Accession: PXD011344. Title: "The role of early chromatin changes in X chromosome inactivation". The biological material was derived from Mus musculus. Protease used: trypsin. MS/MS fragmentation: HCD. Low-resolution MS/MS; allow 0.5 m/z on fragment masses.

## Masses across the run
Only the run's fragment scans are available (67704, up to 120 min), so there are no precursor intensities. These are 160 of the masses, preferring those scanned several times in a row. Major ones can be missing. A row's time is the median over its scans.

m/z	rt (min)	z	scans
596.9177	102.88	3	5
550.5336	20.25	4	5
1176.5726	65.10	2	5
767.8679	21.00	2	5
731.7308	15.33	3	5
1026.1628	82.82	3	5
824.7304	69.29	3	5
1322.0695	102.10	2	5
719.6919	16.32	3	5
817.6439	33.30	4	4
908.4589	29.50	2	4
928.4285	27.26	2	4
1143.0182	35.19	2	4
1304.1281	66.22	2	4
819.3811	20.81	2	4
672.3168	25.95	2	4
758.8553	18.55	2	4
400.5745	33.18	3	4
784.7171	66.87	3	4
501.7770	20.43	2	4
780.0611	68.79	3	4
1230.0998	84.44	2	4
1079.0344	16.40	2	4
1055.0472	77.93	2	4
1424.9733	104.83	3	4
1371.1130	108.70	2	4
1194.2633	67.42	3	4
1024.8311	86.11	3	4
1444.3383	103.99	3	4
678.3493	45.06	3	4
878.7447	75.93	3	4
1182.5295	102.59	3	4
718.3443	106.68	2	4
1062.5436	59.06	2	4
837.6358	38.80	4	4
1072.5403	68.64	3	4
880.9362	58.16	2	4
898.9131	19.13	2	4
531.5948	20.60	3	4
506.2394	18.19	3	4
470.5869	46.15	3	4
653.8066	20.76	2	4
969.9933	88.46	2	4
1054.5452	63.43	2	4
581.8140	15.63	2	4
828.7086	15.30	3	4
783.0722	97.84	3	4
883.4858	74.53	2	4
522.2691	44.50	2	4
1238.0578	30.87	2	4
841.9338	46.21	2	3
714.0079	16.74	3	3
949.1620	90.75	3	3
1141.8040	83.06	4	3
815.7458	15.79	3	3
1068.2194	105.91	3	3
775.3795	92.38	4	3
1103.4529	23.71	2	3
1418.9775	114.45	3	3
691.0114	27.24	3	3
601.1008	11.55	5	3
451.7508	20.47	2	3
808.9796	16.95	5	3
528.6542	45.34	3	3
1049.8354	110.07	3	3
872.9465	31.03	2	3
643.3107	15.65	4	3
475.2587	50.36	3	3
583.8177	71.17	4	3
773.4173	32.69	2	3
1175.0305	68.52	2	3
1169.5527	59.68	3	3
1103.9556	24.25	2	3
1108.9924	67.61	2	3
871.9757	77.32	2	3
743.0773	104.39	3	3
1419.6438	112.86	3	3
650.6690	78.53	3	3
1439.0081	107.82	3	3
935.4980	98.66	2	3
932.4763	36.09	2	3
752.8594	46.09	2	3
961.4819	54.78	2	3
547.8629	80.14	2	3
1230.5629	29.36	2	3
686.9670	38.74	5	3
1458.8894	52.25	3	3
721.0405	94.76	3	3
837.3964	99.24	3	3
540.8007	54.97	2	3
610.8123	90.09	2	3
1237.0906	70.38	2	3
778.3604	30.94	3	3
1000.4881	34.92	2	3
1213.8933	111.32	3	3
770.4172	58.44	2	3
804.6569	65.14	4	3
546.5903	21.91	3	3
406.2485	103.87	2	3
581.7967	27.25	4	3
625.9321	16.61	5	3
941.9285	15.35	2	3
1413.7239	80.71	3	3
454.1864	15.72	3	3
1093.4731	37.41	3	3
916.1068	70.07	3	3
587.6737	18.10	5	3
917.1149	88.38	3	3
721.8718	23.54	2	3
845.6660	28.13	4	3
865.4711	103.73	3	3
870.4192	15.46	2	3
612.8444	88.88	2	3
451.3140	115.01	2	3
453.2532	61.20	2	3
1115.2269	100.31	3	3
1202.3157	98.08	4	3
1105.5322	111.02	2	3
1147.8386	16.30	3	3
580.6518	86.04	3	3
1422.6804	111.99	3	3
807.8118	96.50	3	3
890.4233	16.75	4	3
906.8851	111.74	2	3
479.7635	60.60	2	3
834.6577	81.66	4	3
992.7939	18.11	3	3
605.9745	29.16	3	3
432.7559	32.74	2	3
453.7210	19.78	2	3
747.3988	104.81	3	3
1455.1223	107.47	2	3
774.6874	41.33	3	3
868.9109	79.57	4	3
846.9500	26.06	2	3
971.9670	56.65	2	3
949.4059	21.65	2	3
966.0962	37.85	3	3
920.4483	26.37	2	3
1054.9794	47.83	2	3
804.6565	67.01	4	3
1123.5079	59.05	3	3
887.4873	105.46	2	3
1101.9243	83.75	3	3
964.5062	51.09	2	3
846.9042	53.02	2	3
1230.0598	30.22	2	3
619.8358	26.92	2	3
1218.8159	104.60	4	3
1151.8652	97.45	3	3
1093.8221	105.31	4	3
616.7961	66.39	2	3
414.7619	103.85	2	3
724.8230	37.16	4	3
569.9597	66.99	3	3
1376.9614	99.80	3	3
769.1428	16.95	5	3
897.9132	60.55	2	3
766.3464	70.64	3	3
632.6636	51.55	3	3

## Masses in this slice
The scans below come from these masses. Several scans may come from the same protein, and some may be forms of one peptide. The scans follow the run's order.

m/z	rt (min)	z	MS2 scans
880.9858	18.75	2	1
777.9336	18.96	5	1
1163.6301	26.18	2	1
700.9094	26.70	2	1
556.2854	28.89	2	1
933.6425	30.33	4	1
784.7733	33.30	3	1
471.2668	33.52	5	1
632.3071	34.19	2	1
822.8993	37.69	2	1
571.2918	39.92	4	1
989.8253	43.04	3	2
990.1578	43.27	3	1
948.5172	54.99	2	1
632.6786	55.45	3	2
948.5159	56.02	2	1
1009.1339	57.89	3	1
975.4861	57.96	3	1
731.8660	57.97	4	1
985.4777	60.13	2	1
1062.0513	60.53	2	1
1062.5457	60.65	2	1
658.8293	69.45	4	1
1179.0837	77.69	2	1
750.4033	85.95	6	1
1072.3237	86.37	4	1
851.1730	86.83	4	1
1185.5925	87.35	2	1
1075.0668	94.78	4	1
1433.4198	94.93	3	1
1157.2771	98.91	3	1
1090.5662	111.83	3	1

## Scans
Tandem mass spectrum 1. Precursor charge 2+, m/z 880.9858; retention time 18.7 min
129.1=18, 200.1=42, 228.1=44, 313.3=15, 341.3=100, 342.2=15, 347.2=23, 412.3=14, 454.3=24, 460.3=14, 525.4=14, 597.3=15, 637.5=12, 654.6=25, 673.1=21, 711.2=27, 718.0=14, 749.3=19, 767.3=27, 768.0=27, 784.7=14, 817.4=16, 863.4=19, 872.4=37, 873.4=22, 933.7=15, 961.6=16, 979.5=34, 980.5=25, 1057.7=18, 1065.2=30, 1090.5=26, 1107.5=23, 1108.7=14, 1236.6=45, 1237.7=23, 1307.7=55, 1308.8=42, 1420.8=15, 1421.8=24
Fragment ions: 347.2 y3 +TVK; 460.3 y4 +I; 597.3 y5 +H; 979.5 y9; 1107.5 y10 +Q; 1236.6 y11 +E; 1307.7 y12 +A; 654.6 y12²⁺; 1420.8 y13 +L; 711.2 y13²⁺; 767.3 y14²⁺ +L; 228.1 b2 +NL; 341.3 b3 +L; 454.3 b4 +L; 525.4 b5 +A; 129.1 y1-H2O; 817.4 y7-H2O; 961.6 y9-H2O; 1090.5 y10-NH3; 637.5 b6-NH3; 200.1 a2; 313.3 a3; 872.4 prec-H2O²⁺; 980.5 y9 13C; 1108.7 y10 13C; 1237.7 y11 13C; 1308.8 y12 13C
Top candidate: NLLLAEQGSTHHITVK
Estimated confidence: 99%
Lower-ranked matches: none found

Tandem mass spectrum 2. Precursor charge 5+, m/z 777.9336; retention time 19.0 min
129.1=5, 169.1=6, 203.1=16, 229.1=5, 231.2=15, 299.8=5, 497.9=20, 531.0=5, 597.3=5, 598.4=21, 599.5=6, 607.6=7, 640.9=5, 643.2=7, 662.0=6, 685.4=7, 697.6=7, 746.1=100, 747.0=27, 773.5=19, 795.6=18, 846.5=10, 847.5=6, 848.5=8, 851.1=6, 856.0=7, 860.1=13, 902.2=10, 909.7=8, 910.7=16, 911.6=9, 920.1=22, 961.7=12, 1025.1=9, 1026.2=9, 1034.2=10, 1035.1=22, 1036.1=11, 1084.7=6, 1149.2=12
Fragment ions: 598.4 y5; 299.8 y5²⁺; 685.4 y6 +S; 848.5 y7 +Y; 597.3 y10²⁺ +DDD; 662.0 y11²⁺ +E; 697.6 y12²⁺ +A; 746.1 y13²⁺ +P; 795.6 y14²⁺ +V; 860.1 y15²⁺ +E; 909.7 y16²⁺ +V; 231.2 b2 +TE; 920.1 b18²⁺; 1035.1 b20²⁺ +TE; 1084.7 b21²⁺ +V; 1149.2 b22²⁺ +E; 961.7 b19-H2O²⁺; 1026.2 b20-H2O²⁺; 203.1 a2; 599.5 y5 13C
Top candidate: TEPTEDSGSHHSSEGNEGTEVEVPAEDDDYSPPTKR
Estimated confidence: 90%
Lower-ranked matches: none found

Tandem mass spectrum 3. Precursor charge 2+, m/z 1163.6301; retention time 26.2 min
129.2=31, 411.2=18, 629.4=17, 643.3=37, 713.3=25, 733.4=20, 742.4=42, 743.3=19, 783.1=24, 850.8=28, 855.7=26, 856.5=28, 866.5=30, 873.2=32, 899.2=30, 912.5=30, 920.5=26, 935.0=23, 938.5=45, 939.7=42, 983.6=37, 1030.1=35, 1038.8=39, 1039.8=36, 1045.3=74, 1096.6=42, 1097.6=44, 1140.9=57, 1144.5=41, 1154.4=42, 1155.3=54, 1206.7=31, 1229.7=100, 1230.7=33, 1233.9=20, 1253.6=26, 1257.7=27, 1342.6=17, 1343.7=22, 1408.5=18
Fragment ions: 713.3 y6; 938.5 y8 +PQ; 1229.7 y11 +PGH; 1342.6 y12 +L; 643.3 b5; 742.4 b6 +V; 983.6 b8 +IQ; 1096.6 b9 +L; 129.2 y1-H2O; 920.5 y8-H2O; 411.2 b3-H2O; 866.5 b15-H2O²⁺; 1154.4 prec-H2O²⁺; 743.3 b6 13C; 1230.7 y11 13C
Top candidate: HYQTLVIQLPGHPQHQTVTK at M+1
Estimated confidence: 99%
Lower-ranked matches: none found

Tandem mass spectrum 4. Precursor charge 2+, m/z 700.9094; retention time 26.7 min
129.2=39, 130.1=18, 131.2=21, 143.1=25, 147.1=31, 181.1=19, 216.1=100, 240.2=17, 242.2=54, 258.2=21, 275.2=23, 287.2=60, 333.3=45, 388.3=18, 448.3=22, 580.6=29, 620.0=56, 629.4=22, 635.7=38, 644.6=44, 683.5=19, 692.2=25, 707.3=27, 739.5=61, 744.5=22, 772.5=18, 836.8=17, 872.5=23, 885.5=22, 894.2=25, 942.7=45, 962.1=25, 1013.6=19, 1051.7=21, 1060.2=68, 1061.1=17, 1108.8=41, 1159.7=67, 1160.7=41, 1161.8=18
Fragment ions: 147.1 y1 +K; 275.2 y2 +Q; 388.3 y3 +L; 629.4 y5 +LQ; 744.5 y6 +D; 872.5 y7 +K; 1159.7 y10 +SSL; 580.6 y10²⁺; 644.6 y11²⁺ +Q; 242.2 b2 +IQ; 772.5 b7; 885.5 b8 +L; 1013.6 b9 +Q; 129.2 y1-H2O; 258.2 y2-NH3; 692.2 prec-H2O²⁺; 1160.7 y10 13C
Top candidate: IQSSLKDLQLQK
Estimated confidence: 99%
Lower-ranked matches: none found

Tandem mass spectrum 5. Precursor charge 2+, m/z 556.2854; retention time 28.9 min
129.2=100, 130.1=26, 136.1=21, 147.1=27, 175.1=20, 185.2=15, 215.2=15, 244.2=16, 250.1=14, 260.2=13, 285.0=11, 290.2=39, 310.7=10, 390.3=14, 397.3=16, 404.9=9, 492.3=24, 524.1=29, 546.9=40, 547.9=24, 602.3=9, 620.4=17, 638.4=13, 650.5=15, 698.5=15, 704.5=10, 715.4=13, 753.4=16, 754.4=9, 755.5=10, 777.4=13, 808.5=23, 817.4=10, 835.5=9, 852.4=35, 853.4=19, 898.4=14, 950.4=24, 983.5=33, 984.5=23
Fragment ions: 147.1 y1 +K; 250.1 y2 +C; 397.3 y3 +F; 638.4 y5 +QL; 753.4 y6 +D; 852.4 y7 +V; 983.5 y8 +M; 260.2 b2 +KM; 602.3 b5 +VDQ; 715.4 b6 +L; 129.2 y1-H2O; 620.4 y5-H2O; 835.5 y7-NH3; 492.3 y8²⁺ or y4-H2O; 546.9 prec-H2O²⁺; 754.4 y6 13C; 853.4 y7 13C; 984.5 y8 13C
Top candidate: KMVDQLFCK
Estimated confidence: 99%
Lower-ranked matches: none found

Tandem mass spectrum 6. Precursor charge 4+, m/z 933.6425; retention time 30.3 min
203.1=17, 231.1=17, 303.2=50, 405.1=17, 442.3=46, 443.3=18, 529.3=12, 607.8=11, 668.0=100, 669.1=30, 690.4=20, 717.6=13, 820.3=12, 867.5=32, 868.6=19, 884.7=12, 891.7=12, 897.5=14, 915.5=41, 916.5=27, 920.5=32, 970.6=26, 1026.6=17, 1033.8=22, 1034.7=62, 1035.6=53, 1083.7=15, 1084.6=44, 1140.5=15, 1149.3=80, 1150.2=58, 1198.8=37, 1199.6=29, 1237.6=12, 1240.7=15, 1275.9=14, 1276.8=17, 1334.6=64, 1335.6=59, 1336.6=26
Fragment ions: 442.3 y4; 529.3 y5 +S; 1237.6 y11; 1334.6 y12 +P; 668.0 y12²⁺; 1276.8 y24²⁺; 231.1 b2 +TE; 970.6 b19²⁺; 1034.7 b20²⁺ +E; 690.4 b20³⁺; 1084.6 b21²⁺ +V; 1149.3 b22²⁺ +E; 1198.8 b23²⁺ +V; 203.1 a2; 717.6 y13²⁺ or b21-H2O³⁺; 443.3 y4 13C; 1335.6 y12 13C
Top candidate: TEPTEDSGSHHSSEGNEGTEVEVPAEDDDYSPPTK at M+2
Estimated confidence: 80%
Lower-ranked matches: TEPTEDSGSHHSSEGN(deam)EGTEVEVPAEDDDYSPPTK at M+1, 10%
The 1 Da shift has two readings: isotope or deamidation.

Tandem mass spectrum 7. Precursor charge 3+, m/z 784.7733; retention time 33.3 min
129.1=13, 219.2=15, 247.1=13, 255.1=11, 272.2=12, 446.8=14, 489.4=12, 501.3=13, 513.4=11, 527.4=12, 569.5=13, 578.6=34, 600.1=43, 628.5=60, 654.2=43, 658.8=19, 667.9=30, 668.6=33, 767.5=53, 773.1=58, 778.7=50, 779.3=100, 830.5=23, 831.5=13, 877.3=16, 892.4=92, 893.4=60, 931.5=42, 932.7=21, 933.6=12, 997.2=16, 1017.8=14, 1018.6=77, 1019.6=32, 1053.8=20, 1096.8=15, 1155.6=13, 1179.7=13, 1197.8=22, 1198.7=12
Fragment ions: 272.2 y2 +PR; 501.3 y4 +TQ; 830.5 y7 +TEV; 931.5 y8 +T; 1018.6 y9 +S; 1155.6 y10 +H; 578.6 y10²⁺; 997.2 y17²⁺; 1053.8 y18²⁺ +I; 247.1 b2 +FV; 1096.8 b9; 1197.8 b10 +T; 667.9 b11²⁺ +H; 877.3 b15²⁺; 255.1 y2-NH3; 569.5 y10-H2O²⁺; 1179.7 b10-H2O; 219.2 a2; 778.7 prec-H2O³⁺; 831.5 y7 13C; 932.7 y8 13C; 1019.6 y9 13C; 1198.7 b10 13C
Top candidate: FVIKRPELLTHSTTEVTQPR
Estimated confidence: 99%
Lower-ranked matches: none found

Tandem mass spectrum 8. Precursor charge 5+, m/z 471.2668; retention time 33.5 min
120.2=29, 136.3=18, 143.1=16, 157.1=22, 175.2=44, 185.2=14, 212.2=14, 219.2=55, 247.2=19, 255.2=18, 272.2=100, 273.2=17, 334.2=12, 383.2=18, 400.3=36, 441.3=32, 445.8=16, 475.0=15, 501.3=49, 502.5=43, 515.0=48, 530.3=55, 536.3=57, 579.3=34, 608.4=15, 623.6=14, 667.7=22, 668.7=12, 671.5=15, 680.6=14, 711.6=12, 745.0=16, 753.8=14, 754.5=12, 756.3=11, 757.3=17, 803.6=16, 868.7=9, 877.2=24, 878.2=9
The same neutral mass as scan 7, in a different charge state and at about the same time. The peaks in common include scan 7's b2, b15²⁺, y2 and y4.
Fragment ions: 175.2 y1 +R; 272.2 y2 +P; 400.3 y3 +Q; 501.3 y4 +T; 247.2 b2 +FV; 445.8 b11³⁺; 711.6 b12²⁺ +S; 877.2 b15²⁺ +TTE; 157.1 y1-H2O; 255.2 y2-NH3; 383.2 y3-NH3; 803.6 b14-H2O²⁺; 219.2 a2
Top candidate: FVIKRPELLTHSTTEVTQPR
Estimated confidence: 90%
Lower-ranked matches: none found

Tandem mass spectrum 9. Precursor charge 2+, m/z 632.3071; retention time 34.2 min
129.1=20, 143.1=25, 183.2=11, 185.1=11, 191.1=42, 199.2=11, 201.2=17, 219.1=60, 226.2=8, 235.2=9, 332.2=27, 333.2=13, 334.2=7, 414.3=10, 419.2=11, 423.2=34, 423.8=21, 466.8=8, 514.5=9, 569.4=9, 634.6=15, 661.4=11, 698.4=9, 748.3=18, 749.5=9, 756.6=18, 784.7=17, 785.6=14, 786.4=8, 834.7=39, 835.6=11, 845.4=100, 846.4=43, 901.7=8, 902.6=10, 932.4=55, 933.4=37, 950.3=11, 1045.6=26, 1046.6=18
Fragment ions: 414.3 y4; 661.4 y7 +GSC; 748.3 y8 +S; 845.4 y9 +P; 423.2 y9²⁺; 932.4 y10 +S; 466.8 y10²⁺; 1045.6 y11 +L; 219.1 b2 +SM; 332.2 b3 +L; 419.2 b4 +S; 129.1 y1-H2O; 201.2 b2-H2O; 191.1 a2; 749.5 y8 13C; 846.4 y9 13C; 933.4 y10 13C; 1046.6 y11 13C
Top candidate: SMLSPSGSCGPIK
Estimated confidence: 99%
Lower-ranked matches: none found

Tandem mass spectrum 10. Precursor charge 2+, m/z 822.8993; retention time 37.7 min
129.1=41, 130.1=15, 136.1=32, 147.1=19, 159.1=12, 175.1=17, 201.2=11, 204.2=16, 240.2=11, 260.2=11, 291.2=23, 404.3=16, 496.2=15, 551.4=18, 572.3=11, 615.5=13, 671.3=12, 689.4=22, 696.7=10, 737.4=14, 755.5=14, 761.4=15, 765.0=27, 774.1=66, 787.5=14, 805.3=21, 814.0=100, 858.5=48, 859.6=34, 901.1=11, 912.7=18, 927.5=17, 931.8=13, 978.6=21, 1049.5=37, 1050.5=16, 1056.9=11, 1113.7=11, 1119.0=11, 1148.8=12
Fragment ions: 147.1 y1 +K; 204.2 y2 +G; 291.2 y3 +S; 404.3 y4 +L; 551.4 y5 +F; 761.4 y7 +PI; 858.5 y8 +P; 129.1 y1-H2O; 927.5 y9-H3PO4; 615.5 y12-H3PO4²⁺; 689.4 b7-H3PO4; 774.1 prec-H3PO4²⁺; 814.0 prec-H2O²⁺; 859.6 y8 13C
Top candidate: ESTSSKS(ph)PPIFLSGK
Estimated confidence: 70%
Lower-ranked matches: ESTSS(ph)KSPPIFLSGK, 15%; ESTS(ph)SKSPPIFLSGK, 10%
These differ only in where the modification sits.

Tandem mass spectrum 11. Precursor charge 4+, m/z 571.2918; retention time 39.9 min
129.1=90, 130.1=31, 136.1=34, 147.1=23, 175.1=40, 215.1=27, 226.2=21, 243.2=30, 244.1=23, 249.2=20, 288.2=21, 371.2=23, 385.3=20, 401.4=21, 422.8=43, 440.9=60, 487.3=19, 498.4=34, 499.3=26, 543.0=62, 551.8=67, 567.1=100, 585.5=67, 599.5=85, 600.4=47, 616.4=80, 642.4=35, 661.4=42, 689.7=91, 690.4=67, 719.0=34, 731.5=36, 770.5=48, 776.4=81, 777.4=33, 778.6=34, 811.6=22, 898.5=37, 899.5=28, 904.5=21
Fragment ions: 147.1 y1 +K; 731.5 y6; 422.8 y7²⁺ +L; 487.3 y8²⁺ +E; 551.8 y9²⁺ +E; 616.4 y10²⁺ +E; 689.7 y11²⁺ +F; 811.6 y13²⁺ +DK; 385.3 b3 +LRD; 498.4 b4 +L; 661.4 b5 +Y; 904.5 b7 +DK; 129.1 y1-H2O; 776.4 b6 or b12²⁺; 567.1 prec-H2O⁴⁺; 136.1 immonium Y
Top candidate: LRDLYDKFEEELGNRQEK
Estimated confidence: 99%
Lower-ranked matches: none found

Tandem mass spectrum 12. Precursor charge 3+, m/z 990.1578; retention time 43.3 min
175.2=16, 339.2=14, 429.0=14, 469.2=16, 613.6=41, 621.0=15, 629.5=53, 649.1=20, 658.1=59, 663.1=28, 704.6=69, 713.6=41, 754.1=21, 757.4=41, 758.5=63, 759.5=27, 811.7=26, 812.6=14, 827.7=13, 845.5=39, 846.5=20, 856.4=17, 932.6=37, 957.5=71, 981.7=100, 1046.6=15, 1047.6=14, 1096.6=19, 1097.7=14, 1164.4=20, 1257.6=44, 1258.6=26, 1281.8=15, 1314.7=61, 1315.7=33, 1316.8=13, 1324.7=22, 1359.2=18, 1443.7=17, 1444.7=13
Fragment ions: 175.2 y1 +R; 758.5 y7; 845.5 y8 +S; 932.6 y9 +S; 1046.6 y10 +N; 1257.6 y12 +PN; 629.5 y12²⁺; 1314.7 y13 +G; 658.1 y13²⁺; 1443.7 y14 +E; 757.4 b8; 1096.6 b11 +PEI; 613.6 b12²⁺ +E; 1324.7 b13 +V; 663.1 b13²⁺; 713.6 b14²⁺ +T; 827.7 b16²⁺ +VE; 856.4 b17²⁺ +G; 704.6 b14-H2O²⁺; 754.1 b15-H2O²⁺; 759.5 y7 13C; 846.5 y8 13C; 1097.7 b11 13C; 1258.6 y12 13C; 1315.7 y13 13C; 1444.7 y14 13C
Top candidate: SPGSNSKVPEIEVTVEGPNNSSPQTSAVR at M+1
Estimated confidence: 45%
Lower-ranked matches: SPGSNSKVPEIEVTVEGPN(deam)NSSPQTSAVR, 15%; SPGSNSKVPEIEVTVEGPNN(deam)SSPQTSAVR, 15%; something else, 25%

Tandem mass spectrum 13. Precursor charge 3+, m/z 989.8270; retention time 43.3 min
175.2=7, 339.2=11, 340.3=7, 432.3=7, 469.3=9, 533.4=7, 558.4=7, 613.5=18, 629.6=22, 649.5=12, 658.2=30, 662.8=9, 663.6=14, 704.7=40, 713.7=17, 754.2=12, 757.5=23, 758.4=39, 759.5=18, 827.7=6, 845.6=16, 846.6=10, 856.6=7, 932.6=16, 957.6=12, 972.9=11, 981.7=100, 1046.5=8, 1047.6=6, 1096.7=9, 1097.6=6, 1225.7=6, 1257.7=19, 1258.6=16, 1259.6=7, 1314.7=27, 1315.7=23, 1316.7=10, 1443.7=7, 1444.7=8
Fragment ions: 175.2 y1 +R; 432.3 y4 +SAV; 533.4 y5 +T; 758.4 y7 +PQ; 845.6 y8 +S; 932.6 y9 +S; 1046.5 y10 +N; 1257.7 y12 +PN; 629.6 y12²⁺; 1314.7 y13 +G; 658.2 y13²⁺; 1443.7 y14 +E; 757.5 b8; 1096.7 b11 +PEI; 1225.7 b12 +E; 613.5 b12²⁺; 662.8 b13²⁺ +V; 713.7 b14²⁺ +T; 827.7 b16²⁺ +VE; 704.7 b14-H2O²⁺; 754.2 b15-H2O²⁺; 759.5 y7 13C; 846.6 y8 13C; 1047.6 y10 13C; 1097.6 b11 13C; 1258.6 y12 13C; 1315.7 y13 13C; 1444.7 y14 13C
Top candidate: SPGSNSKVPEIEVTVEGPNNSSPQTSAVR
Estimated confidence: 99%
Lower-ranked matches: none found

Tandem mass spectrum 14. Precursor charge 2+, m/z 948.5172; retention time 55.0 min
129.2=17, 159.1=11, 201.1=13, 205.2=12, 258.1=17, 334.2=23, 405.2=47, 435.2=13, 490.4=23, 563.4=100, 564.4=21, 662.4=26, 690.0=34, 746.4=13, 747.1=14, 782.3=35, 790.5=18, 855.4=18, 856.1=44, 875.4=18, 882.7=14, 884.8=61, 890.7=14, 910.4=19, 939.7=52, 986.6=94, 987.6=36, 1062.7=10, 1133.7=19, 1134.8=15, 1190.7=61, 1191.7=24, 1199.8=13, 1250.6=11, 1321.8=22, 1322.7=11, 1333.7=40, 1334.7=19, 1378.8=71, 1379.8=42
Fragment ions: 563.4 y4; 662.4 y5 +V; 790.5 y6 +K; 986.6 y8 +PV; 1133.7 y9 +F; 1190.7 y10 +G; 1321.8 y11 +M; 1378.8 y12 +G; 690.0 y12²⁺; 746.4 y13²⁺ +I; 782.3 y14²⁺ +A; 205.2 b2 +FG; 334.2 b3 +E; 405.2 b4 +A; 910.4 b9; 1333.7 b13; 129.2 y1-H2O; 490.4 a5; 875.4 b16²⁺ or y16²⁺; 939.7 prec-H2O²⁺; 564.4 y4 13C; 987.6 y8 13C; 1134.8 y9 13C; 1191.7 y10 13C; 1322.7 y11 13C; 1334.7 b13 13C; 1379.8 y12 13C
Top candidate: FGEAIGMGFPVKVPYRK
Estimated confidence: 99%
Lower-ranked matches: none found

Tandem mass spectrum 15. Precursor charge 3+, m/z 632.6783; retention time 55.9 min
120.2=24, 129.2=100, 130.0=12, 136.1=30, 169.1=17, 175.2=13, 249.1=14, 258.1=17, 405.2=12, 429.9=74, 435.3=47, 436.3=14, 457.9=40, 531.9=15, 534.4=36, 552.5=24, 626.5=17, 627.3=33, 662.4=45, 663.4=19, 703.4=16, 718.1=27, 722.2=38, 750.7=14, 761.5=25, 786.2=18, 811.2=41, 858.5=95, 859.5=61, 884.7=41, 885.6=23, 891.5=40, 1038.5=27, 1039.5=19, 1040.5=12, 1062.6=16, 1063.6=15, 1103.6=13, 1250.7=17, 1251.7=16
Fragment ions: 175.2 y1 +R; 435.3 y3 +PY; 534.4 y4 +V; 662.4 y5 +K; 761.5 y6 +V; 858.5 y7 +P; 429.9 y7²⁺; 1062.6 y9 +GF; 531.9 y9²⁺; 1250.7 y11 +GM; 718.1 y13²⁺ +AI; 811.2 y15²⁺ +GE; 884.7 y16²⁺ +F; 703.4 b7; 891.5 b9 +MG; 1038.5 b10 +F; 258.1 b2-H2O or b5-H2O²⁺; 120.2 immonium F; 136.1 immonium Y; 436.3 y3 13C; 663.4 y5 13C; 859.5 y7 13C; 1039.5 b10 13C; 1251.7 y11 13C
Top candidate: KFGEAIGMGFPVKVPYR
Estimated confidence: 99%
Lower-ranked matches: none found

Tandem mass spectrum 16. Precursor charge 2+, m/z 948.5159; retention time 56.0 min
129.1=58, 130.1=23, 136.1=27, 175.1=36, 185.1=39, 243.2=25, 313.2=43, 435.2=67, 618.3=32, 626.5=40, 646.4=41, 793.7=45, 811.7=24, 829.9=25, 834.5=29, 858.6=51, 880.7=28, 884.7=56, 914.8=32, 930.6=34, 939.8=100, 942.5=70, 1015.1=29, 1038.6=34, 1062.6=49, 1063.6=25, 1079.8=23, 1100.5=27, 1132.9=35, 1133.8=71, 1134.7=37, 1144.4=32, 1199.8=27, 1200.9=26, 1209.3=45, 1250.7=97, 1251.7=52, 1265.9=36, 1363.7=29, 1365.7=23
Same neutral mass as scan 15, at another charge and at about the same time. Recurring here: scan 15's b10, y1, y3, y7, y9, y11 and y16²⁺.
Fragment ions: 175.1 y1 +R; 435.2 y3 +PY; 858.6 y7; 1062.6 y9 +GF; 1250.7 y11 +GM; 1363.7 y12 +I; 884.7 y16²⁺; 646.4 b6; 834.5 b8 +GM; 1038.6 b10 +GF; 939.8 prec-H2O²⁺; 136.1 immonium Y; 1063.6 y9 13C; 1251.7 y11 13C
Top candidate: KFGEAIGMGFPVKVPYR
Estimated confidence: 99%
Lower-ranked matches: none found

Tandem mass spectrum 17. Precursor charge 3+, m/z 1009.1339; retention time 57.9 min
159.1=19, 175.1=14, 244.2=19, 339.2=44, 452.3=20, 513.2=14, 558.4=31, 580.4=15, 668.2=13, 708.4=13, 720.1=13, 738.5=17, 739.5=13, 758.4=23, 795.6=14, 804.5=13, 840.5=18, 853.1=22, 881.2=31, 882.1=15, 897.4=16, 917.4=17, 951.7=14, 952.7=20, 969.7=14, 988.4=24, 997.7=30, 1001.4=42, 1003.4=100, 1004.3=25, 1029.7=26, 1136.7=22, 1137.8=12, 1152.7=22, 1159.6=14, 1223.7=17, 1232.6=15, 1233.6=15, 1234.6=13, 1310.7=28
Fragment ions: 175.1 y1 +R; 513.2 y4 +NSH; 997.7 y18²⁺; 917.4 b7; 1232.6 b10 +LMA; 738.5 b12²⁺ +WG; 881.2 b15²⁺ +VDA; 159.1 immonium W
Top candidate: QQREEMDLMAWGVDAGSVEQHINSHR at M+2
Estimated confidence: 85%
Lower-ranked matches: something else, 15%

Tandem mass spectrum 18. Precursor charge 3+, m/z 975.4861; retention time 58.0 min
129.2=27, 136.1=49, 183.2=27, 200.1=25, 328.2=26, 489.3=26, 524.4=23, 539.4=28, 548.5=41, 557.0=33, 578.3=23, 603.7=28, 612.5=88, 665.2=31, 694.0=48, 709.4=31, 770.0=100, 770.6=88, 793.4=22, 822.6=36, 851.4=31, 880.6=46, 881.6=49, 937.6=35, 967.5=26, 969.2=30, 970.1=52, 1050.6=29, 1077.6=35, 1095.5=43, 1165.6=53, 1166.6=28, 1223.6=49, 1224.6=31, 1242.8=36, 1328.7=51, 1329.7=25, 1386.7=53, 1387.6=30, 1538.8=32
Fragment ions: 524.4 y4; 709.4 y6 +GK; 822.6 y7 +L; 937.6 y8 +D; 1050.6 y9 +L; 1165.6 y10 +D; 1328.7 y11 +Y; 1538.8 y13 +PL; 770.0 y13²⁺; 851.4 y14²⁺ +Y; 1242.8 y21²⁺; 200.1 b2 +AQ; 328.2 b3 +Q; 578.3 b5 +IH; 793.4 b7 +SQ; 967.5 b9 +SS; 1095.5 b10 +Q; 548.5 b10²⁺; 1223.6 b11 +Q; 612.5 b11²⁺; 1386.7 b12 +Y; 694.0 b12²⁺; 880.6 b15²⁺ +PLY; 129.2 y1-H2O; 183.2 b2-NH3; 539.4 b10-H2O²⁺; 136.1 immonium Y; 1166.6 y10 13C; 1224.6 b11 13C; 1329.7 y11 13C; 1387.6 b12 13C
Top candidate: AQQIHSQSSQQYPLYDLDLGKFTEK
Estimated confidence: 99%
Lower-ranked matches: none found

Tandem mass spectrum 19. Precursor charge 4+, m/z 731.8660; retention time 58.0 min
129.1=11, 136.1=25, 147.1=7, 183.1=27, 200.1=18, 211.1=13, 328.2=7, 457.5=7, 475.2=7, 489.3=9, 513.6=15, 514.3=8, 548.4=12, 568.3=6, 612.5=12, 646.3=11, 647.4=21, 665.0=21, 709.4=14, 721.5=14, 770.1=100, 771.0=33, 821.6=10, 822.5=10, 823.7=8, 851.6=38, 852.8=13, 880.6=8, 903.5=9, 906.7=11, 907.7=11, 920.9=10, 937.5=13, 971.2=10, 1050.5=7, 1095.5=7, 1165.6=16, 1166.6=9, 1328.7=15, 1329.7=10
The same neutral mass as scan 18, at another charge and at about the same time. The peaks in common include scan 18's y6, y7, y8, y9, y10, y11, y13²⁺ and y14²⁺.
Fragment ions: 147.1 y1 +K; 709.4 y6; 822.5 y7 +L; 937.5 y8 +D; 1050.5 y9 +L; 1165.6 y10 +D; 1328.7 y11 +Y; 665.0 y11²⁺; 721.5 y12²⁺ +L; 770.1 y13²⁺ +P; 513.6 y13³⁺; 851.6 y14²⁺ +Y; 568.3 y14³⁺; 200.1 b2 +AQ; 328.2 b3 +Q; 1095.5 b10; 548.4 b10²⁺; 612.5 b11²⁺ +Q; 129.1 y1-H2O; 906.7 y15-H2O²⁺; 183.1 b2-NH3; 647.4 b6-H2O or y16-H2O³⁺; 880.6 b15²⁺ or b8; 136.1 immonium Y; 1166.6 y10 13C; 1329.7 y11 13C
Top candidate: AQQIHSQSSQQYPLYDLDLGKFTEK
Estimated confidence: 99%
Lower-ranked matches: none found

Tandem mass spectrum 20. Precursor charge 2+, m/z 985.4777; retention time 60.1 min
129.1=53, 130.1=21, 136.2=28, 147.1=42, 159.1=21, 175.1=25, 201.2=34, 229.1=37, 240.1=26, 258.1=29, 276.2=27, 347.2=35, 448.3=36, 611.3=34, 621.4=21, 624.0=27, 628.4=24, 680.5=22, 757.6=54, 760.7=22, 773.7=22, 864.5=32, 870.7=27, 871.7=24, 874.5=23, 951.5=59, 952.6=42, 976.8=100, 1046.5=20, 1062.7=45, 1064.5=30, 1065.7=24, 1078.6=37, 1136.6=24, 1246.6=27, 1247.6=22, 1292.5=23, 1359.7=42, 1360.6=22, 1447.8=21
Fragment ions: 147.1 y1 +K; 276.2 y2 +E; 347.2 y3 +A; 448.3 y4 +T; 611.3 y5 +Y; 1136.6 y9; 757.6 y12²⁺ +FDD; 229.1 b2 +DL; 1246.6 b10; 624.0 b10²⁺; 1359.7 b11 +I; 680.5 b11²⁺; 129.1 y1-H2O; 258.1 y2-H2O; 201.2 a2; 976.8 prec-H2O²⁺; 136.2 immonium Y; 1247.6 b10 13C; 1360.6 b11 13C
Top candidate: DLIDFDDRQQIYTAEK
Estimated confidence: 99%
Lower-ranked matches: none found

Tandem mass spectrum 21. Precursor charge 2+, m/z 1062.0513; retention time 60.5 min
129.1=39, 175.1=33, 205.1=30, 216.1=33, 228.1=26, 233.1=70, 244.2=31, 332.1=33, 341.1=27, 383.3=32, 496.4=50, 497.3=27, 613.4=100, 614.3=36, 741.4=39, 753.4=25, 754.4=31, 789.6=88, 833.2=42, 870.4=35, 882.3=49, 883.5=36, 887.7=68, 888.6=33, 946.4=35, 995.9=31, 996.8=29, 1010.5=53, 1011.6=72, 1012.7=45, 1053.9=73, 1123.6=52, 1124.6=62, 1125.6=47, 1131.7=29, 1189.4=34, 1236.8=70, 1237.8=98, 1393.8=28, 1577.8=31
Fragment ions: 175.1 y1 +R; 383.3 y3 +HA; 496.4 y4 +I; 753.4 y7 +AAD; 882.3 y8 +E; 1010.5 y9 +Q; 1123.6 y10 +L; 1236.8 y11 +I; 1011.6 y19²⁺; 233.1 b2 +TM; 332.1 b3 +V; 228.1 y2-H2O; 870.4 b9-NH3; 205.1 a2; 1053.9 prec-NH3²⁺; 883.5 y8 13C
Top candidate: TMVQSPSGVILQEAADIHAR
Estimated confidence: 99%
Lower-ranked matches: none found

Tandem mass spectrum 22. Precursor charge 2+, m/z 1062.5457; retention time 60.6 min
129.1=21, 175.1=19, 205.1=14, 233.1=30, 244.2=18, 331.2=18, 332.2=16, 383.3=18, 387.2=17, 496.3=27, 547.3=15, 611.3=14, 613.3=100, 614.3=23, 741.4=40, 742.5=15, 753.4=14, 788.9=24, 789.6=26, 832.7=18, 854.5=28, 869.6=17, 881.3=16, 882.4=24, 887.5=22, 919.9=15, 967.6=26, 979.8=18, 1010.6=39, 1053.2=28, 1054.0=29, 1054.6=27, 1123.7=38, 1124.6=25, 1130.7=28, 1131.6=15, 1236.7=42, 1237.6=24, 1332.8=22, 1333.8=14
Fragment ions: 175.1 y1 +R; 383.3 y3 +HA; 496.3 y4 +I; 611.3 y5 +D; 753.4 y7 +AA; 882.4 y8 +E; 1010.6 y9 +Q; 1123.7 y10 +L; 1236.7 y11 +I; 788.9 y15²⁺; 832.7 y16²⁺ +S; 233.1 b2 +TM; 332.2 b3 +V; 547.3 b5 +QS; 887.5 b9; 205.1 a2; 1053.2 prec-H2O²⁺; 1054.0 prec-NH3²⁺; 1124.6 y10 13C; 1237.6 y11 13C
Top candidate: TMVQSPSGVILQEAADIHAR at M+1
Estimated confidence: 90%
Lower-ranked matches: none found

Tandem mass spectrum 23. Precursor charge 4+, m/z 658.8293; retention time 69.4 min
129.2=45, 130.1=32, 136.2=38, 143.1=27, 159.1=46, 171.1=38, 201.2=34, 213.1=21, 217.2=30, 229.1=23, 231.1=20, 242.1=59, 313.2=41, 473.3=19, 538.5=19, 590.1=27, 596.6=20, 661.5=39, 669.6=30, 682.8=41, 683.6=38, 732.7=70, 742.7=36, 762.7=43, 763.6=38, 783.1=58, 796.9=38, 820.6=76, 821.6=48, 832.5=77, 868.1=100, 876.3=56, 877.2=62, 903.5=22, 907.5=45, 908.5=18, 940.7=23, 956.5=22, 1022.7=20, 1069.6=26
Fragment ions: 473.3 y4; 538.5 y9²⁺; 732.7 y13²⁺; 783.1 y14²⁺ +T; 876.3 y15²⁺ +W; 940.7 y16²⁺ +E; 231.1 b2 +ET; 1022.7 b17²⁺; 129.2 y1-H2O; 213.1 b2-H2O; 682.8 y12²⁺ or b11-H2O²⁺; 136.2 immonium Y; 159.1 immonium W
Top candidate: ETQTEYEWTVDSSKLVFDGLRK at M+1
Estimated confidence: 90%
Lower-ranked matches: none found

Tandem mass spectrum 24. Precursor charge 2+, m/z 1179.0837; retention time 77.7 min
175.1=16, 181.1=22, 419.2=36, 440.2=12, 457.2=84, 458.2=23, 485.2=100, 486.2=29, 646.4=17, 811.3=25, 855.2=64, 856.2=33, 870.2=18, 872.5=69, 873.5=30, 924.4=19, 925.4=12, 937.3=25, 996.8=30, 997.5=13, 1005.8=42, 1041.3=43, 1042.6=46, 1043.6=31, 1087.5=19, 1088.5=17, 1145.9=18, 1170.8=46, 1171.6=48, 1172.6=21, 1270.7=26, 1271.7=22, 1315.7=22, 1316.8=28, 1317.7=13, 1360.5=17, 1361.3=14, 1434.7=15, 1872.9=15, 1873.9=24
Fragment ions: 175.1 y1 +R; 419.2 y3 +PF; 646.4 y5 +NI; 872.5 y7 +PE; 1042.6 y9 +GL; 1171.6 y10 +E; 1270.7 y11 +V; 1872.9 y16; 937.3 y16²⁺; 1005.8 y17²⁺ +H; 1041.3 y18²⁺ +A; 485.2 b4; 811.3 b7 +PND; 924.4 b8 +L; 1087.5 b9 +Y; 1315.7 b11 +VE; 996.8 y17-H2O²⁺; 457.2 a4; 486.2 b4 13C; 873.5 y7 13C; 925.4 b8 13C; 1043.6 y9 13C; 1172.6 y10 13C; 1271.7 y11 13C
Top candidate: FEAHPNDLYVEGLPENIPFR
Estimated confidence: 99%
Lower-ranked matches: none found

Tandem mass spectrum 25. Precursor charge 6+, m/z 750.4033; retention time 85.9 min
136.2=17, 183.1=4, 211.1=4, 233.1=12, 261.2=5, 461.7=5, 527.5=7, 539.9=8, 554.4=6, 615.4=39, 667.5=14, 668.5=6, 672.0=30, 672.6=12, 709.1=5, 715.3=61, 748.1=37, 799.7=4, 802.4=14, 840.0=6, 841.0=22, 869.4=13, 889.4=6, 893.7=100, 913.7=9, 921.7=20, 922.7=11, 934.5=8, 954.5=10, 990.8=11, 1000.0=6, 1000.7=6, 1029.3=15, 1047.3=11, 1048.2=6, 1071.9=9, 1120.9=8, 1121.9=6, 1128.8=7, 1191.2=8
Fragment ions: 748.1 y20³⁺; 802.4 y21³⁺ +Y; 840.0 y22³⁺ +L; 954.5 y25³⁺ +VED; 1000.0 y26³⁺ +H; 1029.3 y27³⁺ +S; 554.4 b6; 667.5 b7 +I; 990.8 b18²⁺; 1047.3 b19²⁺ +L; 1128.8 b20²⁺ +Y; 183.1 b2-NH3; 1071.9 y28³⁺ or y19²⁺; 1120.9 y29³⁺ or y20²⁺; 136.2 immonium Y; 668.5 b7 13C
Top candidate: AKGPVTIPYPLFQSHVEDLYVEGLPEGIPFRRPSTYGIPR at M+1
Estimated confidence: 70%
Lower-ranked matches: something else, 30%

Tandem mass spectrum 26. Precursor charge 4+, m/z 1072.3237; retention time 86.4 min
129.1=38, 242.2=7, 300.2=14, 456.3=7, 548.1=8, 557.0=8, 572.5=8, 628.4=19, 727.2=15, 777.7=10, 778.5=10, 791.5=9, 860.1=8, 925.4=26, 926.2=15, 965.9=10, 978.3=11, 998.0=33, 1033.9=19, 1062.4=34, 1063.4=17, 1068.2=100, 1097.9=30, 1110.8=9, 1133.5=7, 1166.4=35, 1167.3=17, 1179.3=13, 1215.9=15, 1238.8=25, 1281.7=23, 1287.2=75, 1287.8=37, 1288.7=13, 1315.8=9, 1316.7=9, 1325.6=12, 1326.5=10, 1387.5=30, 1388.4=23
Fragment ions: -
Top candidate: unassigned

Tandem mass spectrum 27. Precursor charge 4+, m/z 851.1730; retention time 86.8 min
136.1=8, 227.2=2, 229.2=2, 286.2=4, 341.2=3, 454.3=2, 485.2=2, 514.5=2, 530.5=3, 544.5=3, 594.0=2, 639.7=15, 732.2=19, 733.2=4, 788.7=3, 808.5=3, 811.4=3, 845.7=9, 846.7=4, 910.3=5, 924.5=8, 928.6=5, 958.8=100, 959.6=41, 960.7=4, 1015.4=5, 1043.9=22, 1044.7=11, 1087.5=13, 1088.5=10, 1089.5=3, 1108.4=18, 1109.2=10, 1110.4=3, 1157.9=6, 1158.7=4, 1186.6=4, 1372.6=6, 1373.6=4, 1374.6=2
Against scan 24, this peptide measures about 1044.51 Da heavier. Recurring here: that scan's b4, b7, b8 and b9.
Fragment ions: 732.2 y12²⁺; 788.7 y13²⁺ +I; 845.7 y14²⁺ +N(deam); 958.8 y16²⁺ +PE; 639.7 y16³⁺; 1043.9 y18²⁺ +GL; 1108.4 y19²⁺ +E; 485.2 b4; 811.4 b7 +PND; 924.5 b8 +L; 1087.5 b9 +Y; 544.5 b9²⁺; 1186.6 b10 +V; 1372.6 b12 +EG; 136.1 immonium Y; 1088.5 b9 13C; 1373.6 b12 13C
Top candidate: FEAHPNDLYVEGLPEN(deam)IPFRSPSWYGIPR
Estimated confidence: 60%
Lower-ranked matches: FEAHPNDLYVEGLPENIPFRSPSWYGIPR at M+1, 10%; something else, 30%
The 1 Da shift has two readings: isotope or deamidation.

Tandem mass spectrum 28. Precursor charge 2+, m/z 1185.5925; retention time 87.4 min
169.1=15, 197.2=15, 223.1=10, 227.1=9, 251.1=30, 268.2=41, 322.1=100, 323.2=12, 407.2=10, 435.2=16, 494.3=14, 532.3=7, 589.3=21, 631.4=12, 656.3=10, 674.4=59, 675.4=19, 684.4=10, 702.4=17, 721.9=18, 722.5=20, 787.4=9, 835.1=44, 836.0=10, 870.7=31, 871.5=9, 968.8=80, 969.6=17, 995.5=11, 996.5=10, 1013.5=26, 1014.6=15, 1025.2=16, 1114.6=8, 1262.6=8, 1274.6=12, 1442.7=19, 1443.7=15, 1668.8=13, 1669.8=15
Fragment ions: 674.4 y6; 787.4 y7 +L; 1013.5 y9 +PE; 1114.6 y10 +T; 1274.6 y12 +GC; 1442.7 y14 +PA; 721.9 y14²⁺; 1668.8 y16 +PE; 835.1 y16²⁺; 870.7 y17²⁺ +A; 968.8 y19²⁺ +PV; 1025.2 y20²⁺ +L; 251.1 b2 +SY; 322.1 b3 +A; 435.2 b4 +L; 532.3 b5 +P; 631.4 b6 +V; 702.4 b7 +A; 656.3 y6-H2O; 995.5 y9-H2O; 684.4 b7-H2O; 223.1 a2; 407.2 a4; 675.4 y6 13C; 1014.6 y9 13C; 1443.7 y14 13C; 1669.8 y16 13C
Top candidate: SYALPVAPEPAGCTPELPGEMIK
Estimated confidence: 99%
Lower-ranked matches: none found

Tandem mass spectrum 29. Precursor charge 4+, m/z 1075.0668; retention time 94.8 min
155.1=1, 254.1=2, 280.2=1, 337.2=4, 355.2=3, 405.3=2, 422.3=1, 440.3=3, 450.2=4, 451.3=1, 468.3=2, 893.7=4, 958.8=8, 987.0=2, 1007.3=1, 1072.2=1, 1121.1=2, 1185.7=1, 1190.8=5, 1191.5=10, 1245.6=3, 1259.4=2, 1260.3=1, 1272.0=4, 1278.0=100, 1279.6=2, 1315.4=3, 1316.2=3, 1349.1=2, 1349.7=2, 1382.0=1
Fragment ions: 1349.7 y11; 1259.4 y22²⁺; 1190.8 y31³⁺; 1315.4 y34³⁺ +IPY; 1349.1 y35³⁺ +T; 155.1 b2 +GP; 355.2 b4 +VT; 468.3 b5 +I; 337.2 b4-H2O; 450.2 b5-H2O; 440.3 a5; 451.3 b5-H2O 13C
Top candidate: GPVTIPYPLFQSHVEDLYVEGLPEGIPFRRPSTYGIPR
Estimated confidence: 90%
Lower-ranked matches: none found

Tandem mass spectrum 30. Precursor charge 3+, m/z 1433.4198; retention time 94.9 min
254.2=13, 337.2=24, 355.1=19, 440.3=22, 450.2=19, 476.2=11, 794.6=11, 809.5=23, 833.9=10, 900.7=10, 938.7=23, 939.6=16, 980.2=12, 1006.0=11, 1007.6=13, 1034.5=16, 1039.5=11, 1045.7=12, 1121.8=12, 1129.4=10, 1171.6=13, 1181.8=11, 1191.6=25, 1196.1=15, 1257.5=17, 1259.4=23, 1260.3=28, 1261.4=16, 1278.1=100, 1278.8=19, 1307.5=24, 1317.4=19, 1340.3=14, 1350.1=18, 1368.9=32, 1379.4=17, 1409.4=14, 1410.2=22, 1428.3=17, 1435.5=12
Fragment ions: 809.5 y14²⁺; 1007.6 y18²⁺; 1121.8 y20²⁺ +VE; 1317.4 y23²⁺ +DLY; 1278.1 y33³⁺; 254.2 b3 +GPV; 355.1 b4 +T; 1171.6 b21²⁺; 337.2 b4-H2O; 450.2 b5-H2O; 440.3 a5; 938.7 b9 or b17-H2O²⁺
Top candidate: GPVTIPYPLFQSHVEDLYVEGLPEGIPFRR(cit)PSTYGIPR
Estimated confidence: 10%
Lower-ranked matches: GPVTIPYPLFQSHVEDLYVEGLPEGIPFRRPSTYGIPR at M+1, 10%; GPVTIPYPLFQSHVEDLYVEGLPEGIPFR(cit)RPSTYGIPR, 10%; something else, 70%

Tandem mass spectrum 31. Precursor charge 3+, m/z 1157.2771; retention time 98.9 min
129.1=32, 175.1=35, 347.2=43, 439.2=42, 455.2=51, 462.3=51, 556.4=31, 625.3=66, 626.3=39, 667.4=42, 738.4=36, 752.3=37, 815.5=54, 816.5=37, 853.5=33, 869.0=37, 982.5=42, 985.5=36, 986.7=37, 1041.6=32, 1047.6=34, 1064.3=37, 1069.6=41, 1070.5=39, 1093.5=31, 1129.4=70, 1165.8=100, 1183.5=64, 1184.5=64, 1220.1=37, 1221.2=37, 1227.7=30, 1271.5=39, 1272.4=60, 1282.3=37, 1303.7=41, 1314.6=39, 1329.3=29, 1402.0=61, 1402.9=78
Fragment ions: 175.1 y1 +R; 815.5 y7; 985.5 y9 +GL; 1093.5 y19²⁺; 1272.4 y22²⁺ +PLF; 1402.0 y24²⁺ +PY; 129.1 b3²⁺ +AKG; 667.4 b7; 869.0 b16²⁺; 1047.6 b19²⁺ +EDL; 1129.4 b20²⁺ +Y; 1271.5 b23²⁺ +VEG
Top candidate: AKGPVTIPYPLFQ(deam)SHVEDLYVEGLPEGIPFR
Estimated confidence: 80%
Lower-ranked matches: something else, 20%

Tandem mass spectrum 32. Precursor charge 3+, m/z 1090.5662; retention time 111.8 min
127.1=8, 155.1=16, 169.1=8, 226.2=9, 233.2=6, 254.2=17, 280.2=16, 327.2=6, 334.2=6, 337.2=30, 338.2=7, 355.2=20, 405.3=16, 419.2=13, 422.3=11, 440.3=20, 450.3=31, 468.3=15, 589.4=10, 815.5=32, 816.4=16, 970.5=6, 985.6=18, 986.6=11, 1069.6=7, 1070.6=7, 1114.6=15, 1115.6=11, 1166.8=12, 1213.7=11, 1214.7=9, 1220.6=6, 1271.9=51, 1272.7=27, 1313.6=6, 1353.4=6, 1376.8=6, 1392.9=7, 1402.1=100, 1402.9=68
Compared with scan 29, the neutral mass is about 1027.56 Da lighter. Shared peaks include scan 29's b2, b4 and b5.
Fragment ions: 419.2 y3 +PFR; 589.4 y5 +GI; 815.5 y7 +PE; 985.6 y9 +GL; 1114.6 y10 +E; 1376.8 y12 +YV; 1166.8 y20²⁺; 1271.9 y22²⁺ +PL; 1353.4 y23²⁺ +Y; 1402.1 y24²⁺ +P; 155.1 b2 +GP; 254.2 b3 +V; 355.2 b4 +T; 468.3 b5 +I; 1392.9 y24-H2O²⁺; 337.2 b4-H2O; 450.3 b5-H2O; 1069.6 b19-H2O²⁺; 127.1 a2; 226.2 a3; 327.2 a4; 440.3 a5; 1213.7 y11 or b11; 816.4 y7 13C; 986.6 y9 13C; 1115.6 y10 13C
Top candidate: GPVTIPYPLFQSHVEDLYVEGLPEGIPFR
Estimated confidence: 99%
Lower-ranked matches: none found

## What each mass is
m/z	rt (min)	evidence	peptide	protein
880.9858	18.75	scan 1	NLLLAEQGSTHHITVK	Dsp
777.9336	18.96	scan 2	TEPTEDSGSHHSSEGNEGTEVEVPAEDDDYSPPTKR	a variant or close relative of Gtf2i
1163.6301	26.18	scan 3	HYQTLVIQLPGHPQHQTVTK at M+1	Dsp
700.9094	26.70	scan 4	IQSSLKDLQLQK	Dsp
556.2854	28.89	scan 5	KMVDQLFCK	Gtf2i
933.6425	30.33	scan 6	TEPTEDSGSHHSSEGNEGTEVEVPAEDDDYSPPTK at M+2 (uncertain)	a variant or close relative of Gtf2i
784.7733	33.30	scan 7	FVIKRPELLTHSTTEVTQPR	Gtf2i
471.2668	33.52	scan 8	FVIKRPELLTHSTTEVTQPR	Gtf2i
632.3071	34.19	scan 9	SMLSPSGSCGPIK	Gtf2i
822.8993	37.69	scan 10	ESTSSKS(ph)PPIFLSGK (site uncertain)	a variant or close relative of Gtf2i
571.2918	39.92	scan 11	LRDLYDKFEEELGNRQEK	Drosha
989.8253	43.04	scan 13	SPGSNSKVPEIEVTVEGPNNSSPQTSAVR	Gtf2i
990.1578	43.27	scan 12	SPGSNSKVPEIEVTVEGPNNSSPQTSAVR at M+1 (only a guess)	Gtf2i, if the peptide is right
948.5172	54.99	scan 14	FGEAIGMGFPVKVPYRK	Gtf2i
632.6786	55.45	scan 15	KFGEAIGMGFPVKVPYR	Gtf2i
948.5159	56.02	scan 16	KFGEAIGMGFPVKVPYR	Gtf2i
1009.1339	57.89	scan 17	QQREEMDLMAWGVDAGSVEQHINSHR at M+2	Dsp
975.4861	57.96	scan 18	AQQIHSQSSQQYPLYDLDLGKFTEK	Dsp
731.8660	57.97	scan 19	AQQIHSQSSQQYPLYDLDLGKFTEK	Dsp
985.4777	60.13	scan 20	DLIDFDDRQQIYTAEK	Dsp
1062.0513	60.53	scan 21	TMVQSPSGVILQEAADIHAR	Dsp
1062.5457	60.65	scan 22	TMVQSPSGVILQEAADIHAR at M+1	Dsp
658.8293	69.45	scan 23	ETQTEYEWTVDSSKLVFDGLRK at M+1	Dsp
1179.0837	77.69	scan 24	FEAHPNDLYVEGLPENIPFR	Gtf2i
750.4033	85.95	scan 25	AKGPVTIPYPLFQSHVEDLYVEGLPEGIPFRRPSTYGIPR at M+1 (uncertain)	Gtf2i, if the peptide is right
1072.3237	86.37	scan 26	unknown	-
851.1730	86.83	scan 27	FEAHPNDLYVEGLPEN(deam)IPFRSPSWYGIPR (uncertain)	Gtf2i, if the peptide is right
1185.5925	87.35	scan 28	SYALPVAPEPAGCTPELPGEMIK	Drosha
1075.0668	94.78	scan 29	GPVTIPYPLFQSHVEDLYVEGLPEGIPFRRPSTYGIPR	Gtf2i
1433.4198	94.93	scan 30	GPVTIPYPLFQSHVEDLYVEGLPEGIPFRR(cit)PSTYGIPR (only a guess)	Gtf2i, if the peptide is right
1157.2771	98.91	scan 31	AKGPVTIPYPLFQ(deam)SHVEDLYVEGLPEGIPFR (uncertain)	Gtf2i, if the peptide is right
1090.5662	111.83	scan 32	GPVTIPYPLFQSHVEDLYVEGLPEGIPFR	Gtf2i

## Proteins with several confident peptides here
- Scans 1, 3, 4, 17, 18, 19, 20, 21, 22 and 23: 8 peptides of Desmoplakin (Dsp, E9Q557). These scans cover residues 209-234, 630-649, 702-717, 847-871, 995-1014, 1571-1582, 1964-1985 and 2088-2103 of its 2883 residues.
- Scans 2, 5, 6, 7, 8, 9, 10, 13, 14, 15, 16, 24, 29 and 32: 12 peptides of General transcription factor II-I (Gtf2i, Q9ESZ8) or of its close relatives. Scans 12, 25, 27, 30 and 31 may belong here too.
- Scans 11 and 28: 2 peptides of Ribonuclease 3 (Drosha, Q5HZJ0). These scans cover residues 316-338 and 440-457 of its 1373 residues.